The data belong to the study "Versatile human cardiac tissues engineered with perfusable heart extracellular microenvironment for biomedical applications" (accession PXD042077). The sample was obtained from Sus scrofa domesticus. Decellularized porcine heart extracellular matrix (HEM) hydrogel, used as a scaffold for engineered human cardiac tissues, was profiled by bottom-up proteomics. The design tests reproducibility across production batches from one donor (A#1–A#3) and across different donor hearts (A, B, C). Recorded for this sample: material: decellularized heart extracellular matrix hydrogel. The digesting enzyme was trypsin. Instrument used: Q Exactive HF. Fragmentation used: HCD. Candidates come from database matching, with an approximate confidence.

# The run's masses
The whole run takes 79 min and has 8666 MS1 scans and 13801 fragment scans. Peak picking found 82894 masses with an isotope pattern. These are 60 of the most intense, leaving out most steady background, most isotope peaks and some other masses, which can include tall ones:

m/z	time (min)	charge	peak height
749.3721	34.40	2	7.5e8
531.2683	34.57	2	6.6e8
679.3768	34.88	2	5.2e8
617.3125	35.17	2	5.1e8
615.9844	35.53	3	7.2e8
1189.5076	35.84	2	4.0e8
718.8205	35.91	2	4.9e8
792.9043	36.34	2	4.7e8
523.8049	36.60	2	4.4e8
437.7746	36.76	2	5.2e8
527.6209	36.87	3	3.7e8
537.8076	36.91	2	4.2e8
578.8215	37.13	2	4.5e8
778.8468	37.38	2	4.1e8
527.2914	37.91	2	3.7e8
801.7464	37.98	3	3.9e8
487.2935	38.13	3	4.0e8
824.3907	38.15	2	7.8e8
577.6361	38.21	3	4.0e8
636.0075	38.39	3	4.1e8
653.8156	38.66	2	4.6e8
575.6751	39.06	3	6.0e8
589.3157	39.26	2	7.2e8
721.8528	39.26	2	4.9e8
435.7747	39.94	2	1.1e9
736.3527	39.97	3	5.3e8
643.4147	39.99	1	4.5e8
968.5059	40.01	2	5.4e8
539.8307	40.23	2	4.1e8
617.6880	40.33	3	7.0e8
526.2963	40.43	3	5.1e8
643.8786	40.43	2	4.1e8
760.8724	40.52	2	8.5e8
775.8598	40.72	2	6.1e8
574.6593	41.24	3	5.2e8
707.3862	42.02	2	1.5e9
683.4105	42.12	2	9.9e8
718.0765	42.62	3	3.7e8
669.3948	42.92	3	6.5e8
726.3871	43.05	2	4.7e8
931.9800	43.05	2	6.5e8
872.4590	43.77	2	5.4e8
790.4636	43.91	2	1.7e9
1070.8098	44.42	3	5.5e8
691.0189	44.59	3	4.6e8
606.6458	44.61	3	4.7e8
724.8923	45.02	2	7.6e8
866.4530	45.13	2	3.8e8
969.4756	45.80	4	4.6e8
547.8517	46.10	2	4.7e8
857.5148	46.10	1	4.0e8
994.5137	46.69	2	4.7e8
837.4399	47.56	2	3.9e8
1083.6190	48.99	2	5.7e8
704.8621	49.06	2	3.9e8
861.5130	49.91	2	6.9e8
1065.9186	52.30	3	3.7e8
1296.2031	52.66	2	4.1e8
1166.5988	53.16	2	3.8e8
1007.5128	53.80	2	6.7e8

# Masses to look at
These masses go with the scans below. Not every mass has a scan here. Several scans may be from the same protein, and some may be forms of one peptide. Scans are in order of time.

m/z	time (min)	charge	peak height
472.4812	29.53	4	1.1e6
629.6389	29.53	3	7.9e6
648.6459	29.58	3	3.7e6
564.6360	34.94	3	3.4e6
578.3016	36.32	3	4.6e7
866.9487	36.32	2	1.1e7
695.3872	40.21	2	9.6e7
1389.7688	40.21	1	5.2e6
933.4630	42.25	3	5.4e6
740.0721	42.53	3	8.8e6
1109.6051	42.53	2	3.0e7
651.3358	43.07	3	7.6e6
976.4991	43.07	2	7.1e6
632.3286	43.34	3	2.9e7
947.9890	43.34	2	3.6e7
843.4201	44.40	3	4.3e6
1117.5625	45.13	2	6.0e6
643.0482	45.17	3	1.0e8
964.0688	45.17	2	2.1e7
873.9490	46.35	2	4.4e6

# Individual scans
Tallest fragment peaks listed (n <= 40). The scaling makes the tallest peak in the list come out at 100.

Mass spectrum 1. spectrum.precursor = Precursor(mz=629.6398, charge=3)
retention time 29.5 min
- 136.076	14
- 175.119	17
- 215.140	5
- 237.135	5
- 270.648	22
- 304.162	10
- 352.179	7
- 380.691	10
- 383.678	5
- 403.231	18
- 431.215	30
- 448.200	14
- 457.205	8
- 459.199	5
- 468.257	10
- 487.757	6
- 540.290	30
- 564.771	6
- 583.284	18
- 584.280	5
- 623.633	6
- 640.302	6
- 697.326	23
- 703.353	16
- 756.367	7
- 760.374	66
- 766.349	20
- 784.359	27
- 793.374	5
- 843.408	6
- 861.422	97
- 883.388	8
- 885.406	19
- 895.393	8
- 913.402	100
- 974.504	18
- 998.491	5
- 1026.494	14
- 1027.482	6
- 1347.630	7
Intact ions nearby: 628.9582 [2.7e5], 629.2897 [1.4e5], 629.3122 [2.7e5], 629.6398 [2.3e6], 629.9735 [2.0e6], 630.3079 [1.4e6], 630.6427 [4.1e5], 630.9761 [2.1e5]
Sequence: RPVDDGGSEITGYHVER
Posterior probability: 0.99
Protein: Titin (A0A8D0P1X1)
Ion assignments: 913.402 [b9]; 861.422 [y7]; 760.374 [y6]; 540.290 [y4]; 431.215 [y7^2]; 784.359 [b8]; 697.326 [b7]; 270.648 [y4^2]; 766.349 [b8-H2O]; 885.406 [a9]; 403.231 [y3]; 583.284 [b5]; 974.504 [y8]; 175.119 [y1]; 703.353 [y5]; 448.200 [b9-H2O^2]; 1026.494 [b10]; 136.076 [immonium Y]; 468.257 [b4]; 380.691 [y6^2]; 304.162 [y2]; 895.393 [b9-H2O]; 457.205 [b9^2]; 756.367 [a8]; 1347.630 [b13]; 352.179 [y5^2]; 487.757 [y8^2]; 843.408 [y7-H2O]; 640.302 [b6]; 623.633 [prec-H2O^3]; 383.678 [b8-H2O^2]; 998.491 [a10]; 237.135 [b2-NH3]; 459.199 [int TGYH]; 215.140 [int IT]

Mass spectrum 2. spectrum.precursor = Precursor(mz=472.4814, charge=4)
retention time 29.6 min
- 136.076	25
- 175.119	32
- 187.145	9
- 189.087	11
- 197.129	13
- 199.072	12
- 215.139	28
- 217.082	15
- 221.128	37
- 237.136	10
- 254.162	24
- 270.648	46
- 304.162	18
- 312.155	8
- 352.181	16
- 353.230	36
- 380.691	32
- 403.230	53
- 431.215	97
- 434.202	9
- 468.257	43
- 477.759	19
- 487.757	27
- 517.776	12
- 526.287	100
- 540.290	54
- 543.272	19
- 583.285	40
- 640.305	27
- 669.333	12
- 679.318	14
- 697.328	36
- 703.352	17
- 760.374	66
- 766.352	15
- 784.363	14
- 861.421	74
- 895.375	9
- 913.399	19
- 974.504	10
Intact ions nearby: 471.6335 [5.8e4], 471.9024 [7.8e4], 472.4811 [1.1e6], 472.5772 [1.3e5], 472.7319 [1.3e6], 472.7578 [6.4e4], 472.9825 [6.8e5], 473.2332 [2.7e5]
The same neutral mass as scan 1, at another charge and at about the same time. Recurring here: scan 1's y5, y5^2, y6, y6^2, y7, y7^2, y8 and y8^2.
Sequence: RPVDDGGSEITGYHVER
Posterior probability: 0.99
Protein: Titin (A0A8D0P1X1)
Ion assignments: 431.215 [y7^2]; 861.421 [y7]; 760.374 [y6]; 540.290 [y4]; 403.230 [y3]; 270.648 [y4^2]; 468.257 [b4]; 583.285 [b5]; 353.230 [b3]; 697.328 [b7]; 175.119 [y1]; 380.691 [y6^2]; 215.139 [int IT]; 640.305 [b6]; 487.757 [y8^2]; 136.076 [immonium Y]; 254.162 [b2]; 543.272 [y9-H2O^2]; 913.399 [b9]; 304.162 [y2]; 703.352 [y5]; 352.181 [y5^2]; 766.352 [b8-H2O]; 217.082 [int SE]; 784.363 [b8]; 679.318 [b7-H2O]; 197.129 [int PV]; 669.333 [a7]; 199.072 [int SE-H2O]; 189.087 [int SE-CO]; 974.504 [y8]; 237.136 [b2-NH3]; 187.145 [int IT-CO]; 312.155 [int PVD]

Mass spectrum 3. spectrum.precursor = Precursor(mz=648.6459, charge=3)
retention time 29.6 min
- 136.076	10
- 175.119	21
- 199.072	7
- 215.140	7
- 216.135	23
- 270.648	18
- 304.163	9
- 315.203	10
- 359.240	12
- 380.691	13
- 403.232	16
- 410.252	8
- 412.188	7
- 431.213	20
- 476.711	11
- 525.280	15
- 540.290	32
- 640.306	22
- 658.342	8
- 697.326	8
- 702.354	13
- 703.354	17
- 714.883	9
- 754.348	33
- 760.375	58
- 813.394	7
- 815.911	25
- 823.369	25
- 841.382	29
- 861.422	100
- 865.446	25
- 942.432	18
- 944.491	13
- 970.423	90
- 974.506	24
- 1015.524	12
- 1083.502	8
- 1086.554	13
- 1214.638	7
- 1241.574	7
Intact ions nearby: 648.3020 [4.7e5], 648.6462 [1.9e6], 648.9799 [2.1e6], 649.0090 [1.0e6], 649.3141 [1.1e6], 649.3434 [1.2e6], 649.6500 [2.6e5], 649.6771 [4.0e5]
Compared with scan 1, this peptide measures about 57.02 Da heavier. The peaks in common include that scan's y4, y4^2, y5, y6, y6^2, y7, y7^2 and y8. Moved by the same mass: that scan's b4 to 525.280, b5 to 640.306, b6 to 697.326, b7 to 754.348, b8 to 841.382.
Sequence: (cam)-RPVDDGGSEITGYHVER
Posterior probability: 0.70
Protein: Titin (A0A8D0P1X1), if the peptide is right
Ion assignments: 861.422 [y7]; 970.423 [b9]; 760.375 [y6]; 754.348 [b7]; 540.290 [y4]; 841.382 [b8]; 823.369 [b8-H2O]; 974.506 [y8]; 640.306 [b5]; 175.119 [y1]; 431.213 [y7^2]; 942.432 [a9]; 270.648 [y4^2]; 703.354 [y5]; 403.232 [y3]; 525.280 [b4]; 380.691 [y6^2]; 476.711 [b9-H2O^2]; 136.076 [immonium Y]; 304.163 [y2]; 410.252 [b3]; 697.326 [b6]; 1083.502 [b10]; 1241.574 [b12]; 412.188 [b8-H2O^2]; 215.140 [int IT]

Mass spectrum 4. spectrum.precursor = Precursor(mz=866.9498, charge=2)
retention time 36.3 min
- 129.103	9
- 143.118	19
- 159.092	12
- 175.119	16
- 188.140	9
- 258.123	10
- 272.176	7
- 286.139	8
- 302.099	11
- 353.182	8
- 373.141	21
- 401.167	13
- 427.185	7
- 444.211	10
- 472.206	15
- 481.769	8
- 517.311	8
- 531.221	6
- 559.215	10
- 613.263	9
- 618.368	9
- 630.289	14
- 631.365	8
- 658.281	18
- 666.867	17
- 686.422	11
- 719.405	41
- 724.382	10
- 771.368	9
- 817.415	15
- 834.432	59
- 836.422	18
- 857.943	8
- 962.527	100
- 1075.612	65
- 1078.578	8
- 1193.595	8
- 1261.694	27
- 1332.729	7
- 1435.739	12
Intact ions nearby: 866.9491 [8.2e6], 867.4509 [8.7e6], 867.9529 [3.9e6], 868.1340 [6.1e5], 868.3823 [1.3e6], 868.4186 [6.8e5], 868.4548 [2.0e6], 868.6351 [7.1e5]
Sequence: VGEDAWIKDTTGTALR
Posterior probability: 0.99
Protein: Titin (A0A8D0P1X1)
Ion assignments: 962.527 [y9]; 1075.612 [y10]; 834.432 [y8]; 719.405 [y7]; 1261.694 [y11]; 658.281 [b6]; 666.867 [y12^2]; 175.119 [y1]; 817.415 [y15^2]; 472.206 [b5]; 630.289 [a6]; 401.167 [b4]; 159.092 [immonium W]; 302.099 [int GED]; 258.123 [int AW]; 724.382 [y13^2]; 444.211 [a5]; 129.103 [a2]; 771.368 [b7]; 286.139 [b3]; 857.943 [prec-H2O^2]; 517.311 [y5]; 481.769 [y9^2]; 1332.729 [y12]

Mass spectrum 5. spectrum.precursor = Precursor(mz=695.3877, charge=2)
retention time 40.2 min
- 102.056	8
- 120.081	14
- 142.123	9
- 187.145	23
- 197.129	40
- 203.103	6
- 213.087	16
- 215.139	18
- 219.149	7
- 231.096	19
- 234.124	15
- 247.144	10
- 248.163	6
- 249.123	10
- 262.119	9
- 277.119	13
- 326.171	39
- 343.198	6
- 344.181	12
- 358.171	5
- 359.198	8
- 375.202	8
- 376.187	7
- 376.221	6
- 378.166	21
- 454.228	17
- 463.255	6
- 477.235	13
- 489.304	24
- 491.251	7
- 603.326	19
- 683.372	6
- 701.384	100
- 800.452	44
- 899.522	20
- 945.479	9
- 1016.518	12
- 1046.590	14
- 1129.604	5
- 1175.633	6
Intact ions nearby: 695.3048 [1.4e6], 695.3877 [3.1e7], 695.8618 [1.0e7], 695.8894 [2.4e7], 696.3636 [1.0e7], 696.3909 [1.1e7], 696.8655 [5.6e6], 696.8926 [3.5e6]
Sequence: ITEFVVPDLQTK
Posterior probability: 0.99
Protein: Titin (A0A8D0P1X1)
Ion assignments: 701.384 [y6]; 800.452 [y7]; 197.129 [b2-H2O]; 326.171 [b3-H2O]; 489.304 [y4]; 187.145 [a2]; 378.166 [int TEF]; 899.522 [y8]; 231.096 [int TE]; 215.139 [b2]; 454.228 [int PDLQ]; 213.087 [int PD]; 120.081 [immonium F]; 1046.590 [y9]; 477.235 [int TEFV]; 277.119 [int EF]; 344.181 [b3]; 249.123 [int EF-CO]; 247.144 [int FV]; 102.056 [immonium E]; 219.149 [int FV-CO]; 491.251 [b4]; 376.187 [int EFV]; 343.198 [int LQT]; 203.103 [int TE-CO]; 1175.633 [y10]; 463.255 [a4]; 683.372 [y6-H2O]; 248.163 [y2]; 376.221 [y3]

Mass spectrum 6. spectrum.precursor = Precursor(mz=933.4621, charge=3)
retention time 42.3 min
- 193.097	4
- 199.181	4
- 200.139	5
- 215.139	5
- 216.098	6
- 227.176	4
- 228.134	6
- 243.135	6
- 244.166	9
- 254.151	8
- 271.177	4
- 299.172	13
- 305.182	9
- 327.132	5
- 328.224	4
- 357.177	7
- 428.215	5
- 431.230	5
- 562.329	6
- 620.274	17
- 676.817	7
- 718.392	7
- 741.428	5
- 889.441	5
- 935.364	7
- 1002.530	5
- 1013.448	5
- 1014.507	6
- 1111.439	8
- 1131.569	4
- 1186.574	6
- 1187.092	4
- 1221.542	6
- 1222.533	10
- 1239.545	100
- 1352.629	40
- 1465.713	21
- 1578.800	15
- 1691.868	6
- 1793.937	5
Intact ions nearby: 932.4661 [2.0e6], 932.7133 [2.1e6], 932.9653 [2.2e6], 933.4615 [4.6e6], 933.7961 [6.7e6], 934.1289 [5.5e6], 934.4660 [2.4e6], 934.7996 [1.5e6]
Sequence: ANIENTESFTLLIIPEC(cam)NRYDTGK
Posterior probability: 0.90
Protein: Titin (A0A8D0P1X1)
Ion assignments: 1239.545 [y10]; 1352.629 [y11]; 1465.713 [y12]; 620.274 [y10^2]; 1578.800 [y13]; 299.172 [b3]; 305.182 [y3]; 676.817 [y11^2]; 357.177 [int NIE]; 1221.542 [y10-H2O]; 243.135 [int IE]; 228.134 [int NI]; 1691.868 [y14]; 216.098 [int NT]; 215.139 [int TL]; 428.215 [b4]; 1013.448 [y8]; 200.139 [int NI-CO]; 227.176 [int LL]; 328.224 [int TLL]; 271.177 [a3]; 199.181 [int LL-CO]

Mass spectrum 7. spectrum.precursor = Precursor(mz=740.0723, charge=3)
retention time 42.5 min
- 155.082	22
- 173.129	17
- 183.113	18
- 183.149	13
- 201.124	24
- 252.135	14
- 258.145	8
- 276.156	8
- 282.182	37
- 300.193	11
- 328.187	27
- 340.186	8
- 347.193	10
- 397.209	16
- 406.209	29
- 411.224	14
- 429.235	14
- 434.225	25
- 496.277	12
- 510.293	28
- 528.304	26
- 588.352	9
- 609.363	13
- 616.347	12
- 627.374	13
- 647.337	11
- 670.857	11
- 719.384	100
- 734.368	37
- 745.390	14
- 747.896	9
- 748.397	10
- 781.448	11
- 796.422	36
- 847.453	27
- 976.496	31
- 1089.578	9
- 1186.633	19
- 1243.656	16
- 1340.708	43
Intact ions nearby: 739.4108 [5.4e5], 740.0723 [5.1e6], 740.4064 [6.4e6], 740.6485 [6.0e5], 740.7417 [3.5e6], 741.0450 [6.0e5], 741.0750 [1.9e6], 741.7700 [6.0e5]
Sequence: VTVLDVPGPPGPIEISNVSAEK
Posterior probability: 0.99
Protein: Titin (A0A8D0P1X1)
Ion assignments: 719.384 [y14^2]; 1340.708 [y13]; 734.368 [y7]; 282.182 [b3-H2O]; 796.422 [y16^2]; 976.496 [y9]; 406.209 [int PGPPG]; 510.293 [b5-H2O]; 328.187 [int VLD]; 847.453 [y8]; 528.304 [b5]; 434.225 [y4]; 201.124 [b2]; 155.082 [int PG]; 1186.633 [y11]; 183.113 [b2-H2O]; 173.129 [a2]; 397.209 [int GPIE]; 1243.656 [y12]; 252.135 [int PGP]; 429.235 [int TVLD]; 609.363 [b6-H2O]; 627.374 [b6]; 670.857 [y13^2]; 300.193 [b3]; 647.337 [y6]; 781.448 [b8]; 347.193 [y3]; 748.397 [y15^2 M+1]; 747.896 [y15^2]; 1089.578 [y10]; 276.156 [y2]; 258.145 [y2-H2O]; 340.186 [int PIE]

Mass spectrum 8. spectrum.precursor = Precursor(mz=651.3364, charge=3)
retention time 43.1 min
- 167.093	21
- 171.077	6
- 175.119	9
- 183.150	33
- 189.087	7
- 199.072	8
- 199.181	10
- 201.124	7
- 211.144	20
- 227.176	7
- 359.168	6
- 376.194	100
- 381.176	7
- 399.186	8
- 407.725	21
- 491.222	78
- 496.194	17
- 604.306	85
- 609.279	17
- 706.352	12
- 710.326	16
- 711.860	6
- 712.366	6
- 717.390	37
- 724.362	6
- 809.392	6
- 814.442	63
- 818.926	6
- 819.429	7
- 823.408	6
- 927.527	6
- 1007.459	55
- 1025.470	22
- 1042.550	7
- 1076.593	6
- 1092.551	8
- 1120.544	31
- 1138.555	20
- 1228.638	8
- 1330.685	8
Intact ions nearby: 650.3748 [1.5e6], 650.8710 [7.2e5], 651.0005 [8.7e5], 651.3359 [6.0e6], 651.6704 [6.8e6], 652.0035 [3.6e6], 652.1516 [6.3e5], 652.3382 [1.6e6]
Sequence: ESVTLH(cam)WDLPLIDGGSR
Posterior probability: 0.90
Protein: Titin (A0A8D0P1X1)
Ion assignments: 376.194 [y4]; 604.306 [y6]; 491.222 [y5]; 814.442 [y8]; 1007.459 [b8-H2O]; 717.390 [y7]; 183.150 [int LP-CO]; 1120.544 [b9-H2O]; 1025.470 [b8]; 407.725 [y8^2]; 1138.555 [b9]; 211.144 [int LP]; 496.194 [int H(cam)WD]; 609.279 [int LH(cam)WD]; 706.352 [b6-H2O]; 199.181 [int LI-CO]; 175.119 [y1]; 199.072 [b2-H2O]; 1228.638 [y11]; 1330.685 [b11-H2O]; 399.186 [b4-H2O]; 201.124 [int VT]; 227.176 [int LI]; 819.429 [y14^2 M+1]; 1042.550 [y10]; 189.087 [a2]; 712.366 [y12^2 M+1]; 724.362 [b6]; 711.860 [y12^2]; 927.527 [y9]; 818.926 [y14^2]; 359.168 [y4-NH3]

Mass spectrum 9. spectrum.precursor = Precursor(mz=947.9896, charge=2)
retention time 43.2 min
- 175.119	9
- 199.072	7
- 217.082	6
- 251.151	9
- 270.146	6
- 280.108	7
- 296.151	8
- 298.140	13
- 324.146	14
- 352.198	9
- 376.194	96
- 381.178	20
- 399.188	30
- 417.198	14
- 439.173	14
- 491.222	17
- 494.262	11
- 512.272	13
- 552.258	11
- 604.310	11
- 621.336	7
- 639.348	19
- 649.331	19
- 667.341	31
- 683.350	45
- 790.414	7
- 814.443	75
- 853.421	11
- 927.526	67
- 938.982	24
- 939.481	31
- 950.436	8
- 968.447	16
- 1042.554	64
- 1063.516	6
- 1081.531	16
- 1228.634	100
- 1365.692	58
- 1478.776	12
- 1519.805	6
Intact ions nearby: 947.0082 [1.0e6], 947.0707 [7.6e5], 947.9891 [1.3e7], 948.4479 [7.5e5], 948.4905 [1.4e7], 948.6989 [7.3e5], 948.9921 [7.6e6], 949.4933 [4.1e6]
Against scan 8, this peptide measures about 57.02 Da lighter. Recurring here: that scan's y1, y4, y5, y6, y8, y9, y10 and y11. Shifted by that mass, divided by the ion's charge: that scan's b6 to 667.341, b8 to 968.447, b9 to 1081.531, y12^2 to 683.350, y14^2 to 790.414.
Sequence: ESVTLHWDLPLIDGGSR
Posterior probability: 0.99
Protein: Titin (A0A8D0P1X1)
Ion assignments: 1228.634 [y11]; 376.194 [y4]; 814.443 [y8]; 927.526 [y9]; 1042.554 [y10]; 1365.692 [y12]; 683.350 [y12^2]; 939.481 [prec-NH3^2]; 667.341 [b6]; 399.188 [b4-H2O]; 938.982 [prec-H2O^2]; 639.348 [a6]; 649.331 [b6-H2O]; 491.222 [y5]; 968.447 [b8]; 1081.531 [b9]; 439.173 [int HWD]; 417.198 [b4]; 324.146 [int HW]; 512.272 [b5-H2O]; 298.140 [b3-H2O]; 1478.776 [y13]; 604.310 [y6]; 552.258 [int LHWD]; 853.421 [b7]; 352.198 [int TLH]; 175.119 [y1]; 251.151 [int LH]; 950.436 [b8-H2O]; 296.151 [int HW-CO]; 199.072 [b2-H2O]; 790.414 [y14^2]; 217.082 [b2]; 1063.516 [b9-H2O]

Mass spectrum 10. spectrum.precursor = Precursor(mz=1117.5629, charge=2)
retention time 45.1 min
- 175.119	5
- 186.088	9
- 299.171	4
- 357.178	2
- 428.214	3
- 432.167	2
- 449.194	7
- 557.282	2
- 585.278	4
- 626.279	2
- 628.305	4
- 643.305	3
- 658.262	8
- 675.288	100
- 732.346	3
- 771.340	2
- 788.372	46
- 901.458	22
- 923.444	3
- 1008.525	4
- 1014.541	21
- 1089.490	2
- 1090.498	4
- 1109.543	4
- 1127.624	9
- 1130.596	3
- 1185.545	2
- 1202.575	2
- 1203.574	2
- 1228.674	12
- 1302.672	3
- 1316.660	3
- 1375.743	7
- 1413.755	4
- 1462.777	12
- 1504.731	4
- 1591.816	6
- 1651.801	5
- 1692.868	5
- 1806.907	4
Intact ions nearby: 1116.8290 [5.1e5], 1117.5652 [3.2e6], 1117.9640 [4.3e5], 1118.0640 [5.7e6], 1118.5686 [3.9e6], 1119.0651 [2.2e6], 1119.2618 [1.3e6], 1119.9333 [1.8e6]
Against scan 6, this peptide measures about 564.25 Da lighter. Shared peaks include that scan's b3 and b4. Moved by the same mass: that scan's y8 to 449.194 (y3 here), y10 to 675.288 (y5 here), y11 to 788.372 (y6 here), y12 to 901.458 (y7 here), y13 to 1014.541 (y8 here).
Sequence: ANIENTESFTLLIIPEC(cam)NR
Posterior probability: 0.99
Protein: Titin (A0A8D0P1X1)
Ion assignments: 675.288 [y5]; 788.372 [y6]; 901.458 [y7]; 1014.541 [y8]; 1228.674 [y10]; 1462.777 [y12]; 186.088 [b2]; 1127.624 [y9]; 658.262 [y5-NH3]; 449.194 [y3]; 1375.743 [y11]; 1591.816 [y13]; 175.119 [y1]; 1692.868 [y14]; 1806.907 [y15]; 299.171 [b3]; 643.305 [b6]; 428.214 [b4]; 432.167 [y3-NH3]; 771.340 [y6-NH3]; 1089.490 [b10-H2O]; 1203.574 [b11-H2O M+1]; 1202.575 [b11-H2O]; 626.279 [b6-NH3]; 357.178 [int NIE]

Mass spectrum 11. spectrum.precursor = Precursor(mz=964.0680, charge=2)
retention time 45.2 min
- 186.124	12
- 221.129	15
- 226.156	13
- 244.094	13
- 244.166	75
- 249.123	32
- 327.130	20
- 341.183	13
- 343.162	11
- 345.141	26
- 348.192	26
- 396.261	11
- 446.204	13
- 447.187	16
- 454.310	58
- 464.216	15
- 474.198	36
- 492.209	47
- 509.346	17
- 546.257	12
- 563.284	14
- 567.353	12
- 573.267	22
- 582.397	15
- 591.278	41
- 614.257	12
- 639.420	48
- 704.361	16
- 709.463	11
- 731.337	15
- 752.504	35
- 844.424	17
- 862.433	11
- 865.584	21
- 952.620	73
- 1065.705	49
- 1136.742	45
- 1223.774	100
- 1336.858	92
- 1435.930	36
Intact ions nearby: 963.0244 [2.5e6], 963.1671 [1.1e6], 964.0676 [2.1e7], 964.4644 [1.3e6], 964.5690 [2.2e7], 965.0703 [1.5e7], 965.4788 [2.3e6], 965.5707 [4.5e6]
Sequence: AGDTFVLSAISILGKPLPK
Posterior probability: 0.99
Protein: Titin (A0A8D0P1X1)
Ion assignments: 1223.774 [y12]; 1336.858 [y13]; 244.166 [y2]; 952.620 [y9]; 1065.705 [y10]; 639.420 [y6]; 492.209 [b5]; 1136.742 [y11]; 591.278 [b6]; 474.198 [b5-H2O]; 1435.930 [y14]; 752.504 [y7]; 249.123 [int TF]; 348.192 [int TFV]; 345.141 [b4]; 573.267 [b6-H2O]; 865.584 [y8]; 327.130 [b4-H2O]; 844.424 [b9-H2O]; 704.361 [b7]; 221.129 [int TF-CO]; 464.216 [a5]; 582.397 [y5]; 563.284 [a6]; 226.156 [y2-H2O]; 244.094 [b3]; 186.124 [int GK]; 709.463 [y14-H2O^2]; 862.433 [b9]; 396.261 [int LGKP]

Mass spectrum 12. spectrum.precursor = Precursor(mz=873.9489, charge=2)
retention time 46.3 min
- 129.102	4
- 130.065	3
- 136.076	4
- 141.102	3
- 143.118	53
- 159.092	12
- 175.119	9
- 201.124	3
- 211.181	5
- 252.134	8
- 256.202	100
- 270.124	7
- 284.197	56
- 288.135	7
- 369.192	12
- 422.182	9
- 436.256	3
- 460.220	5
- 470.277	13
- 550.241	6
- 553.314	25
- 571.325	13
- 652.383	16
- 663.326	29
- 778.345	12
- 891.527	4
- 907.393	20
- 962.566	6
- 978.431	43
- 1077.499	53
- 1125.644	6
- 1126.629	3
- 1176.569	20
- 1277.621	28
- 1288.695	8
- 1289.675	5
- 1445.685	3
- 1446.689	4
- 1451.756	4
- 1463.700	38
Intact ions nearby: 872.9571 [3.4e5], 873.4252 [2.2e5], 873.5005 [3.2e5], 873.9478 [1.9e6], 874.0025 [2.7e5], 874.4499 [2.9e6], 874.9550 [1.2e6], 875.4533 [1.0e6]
Sequence: (cam)-LLWTVVAEDIQSC(cam)R
Posterior probability: 0.60
Protein: Titin (A0A8D0P1X1), if the peptide is right
Ion assignments: 256.202 [a2]; 284.197 [b2]; 143.118 [a1]; 1077.499 [y9]; 978.431 [y8]; 1463.700 [y12]; 663.326 [y5]; 1277.621 [y11]; 553.314 [b4-H2O]; 1176.569 [y10]; 907.393 [y7]; 652.383 [b5-H2O]; 470.277 [b3]; 571.325 [b4]; 778.345 [y6]; 159.092 [immonium W]; 175.119 [y1]; 422.182 [y3]; 270.124 [int WT-H2O]; 288.135 [int WT]; 550.241 [y4]; 1446.689 [y12-H2O M+1]; 1445.685 [y12-H2O]; 201.124 [int TV]

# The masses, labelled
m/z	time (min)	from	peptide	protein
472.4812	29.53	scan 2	RPVDDGGSEITGYHVER	Titin (A0A8D0P1X1)
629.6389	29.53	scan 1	RPVDDGGSEITGYHVER	Titin (A0A8D0P1X1)
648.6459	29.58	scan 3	(cam)-RPVDDGGSEITGYHVER (uncertain)	Titin (A0A8D0P1X1), if the peptide is right
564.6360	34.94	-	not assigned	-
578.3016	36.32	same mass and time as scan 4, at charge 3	VGEDAWIKDTTGTALR	Titin (A0A8D0P1X1)
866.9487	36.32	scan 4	VGEDAWIKDTTGTALR	Titin (A0A8D0P1X1)
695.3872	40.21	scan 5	ITEFVVPDLQTK	Titin (A0A8D0P1X1)
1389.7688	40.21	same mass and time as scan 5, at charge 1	ITEFVVPDLQTK	Titin (A0A8D0P1X1)
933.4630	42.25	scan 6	ANIENTESFTLLIIPEC(cam)NRYDTGK	Titin (A0A8D0P1X1)
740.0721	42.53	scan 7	VTVLDVPGPPGPIEISNVSAEK	Titin (A0A8D0P1X1)
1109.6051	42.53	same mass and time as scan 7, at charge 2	VTVLDVPGPPGPIEISNVSAEK	Titin (A0A8D0P1X1)
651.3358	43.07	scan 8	ESVTLH(cam)WDLPLIDGGSR	Titin (A0A8D0P1X1)
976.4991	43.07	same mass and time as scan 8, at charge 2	ESVTLH(cam)WDLPLIDGGSR	Titin (A0A8D0P1X1)
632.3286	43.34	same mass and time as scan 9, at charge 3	ESVTLHWDLPLIDGGSR	Titin (A0A8D0P1X1)
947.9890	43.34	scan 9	ESVTLHWDLPLIDGGSR	Titin (A0A8D0P1X1)
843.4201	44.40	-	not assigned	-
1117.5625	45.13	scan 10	ANIENTESFTLLIIPEC(cam)NR	Titin (A0A8D0P1X1)
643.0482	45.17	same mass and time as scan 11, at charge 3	AGDTFVLSAISILGKPLPK	Titin (A0A8D0P1X1)
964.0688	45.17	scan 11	AGDTFVLSAISILGKPLPK	Titin (A0A8D0P1X1)
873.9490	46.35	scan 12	(cam)-LLWTVVAEDIQSC(cam)R (uncertain)	Titin (A0A8D0P1X1), if the peptide is right

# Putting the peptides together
- Scans 1, 2, 4, 5, 6, 7, 8, 9, 10 and 11: 8 peptides of Titin (A0A8D0P1X1). These scans cover residues 14000-14018, 14075-14096, 14202-14218, 14322-14349, 14429-14452 and 14490-14506 of its 27034 residues. Scans 3 and 12 may belong here too.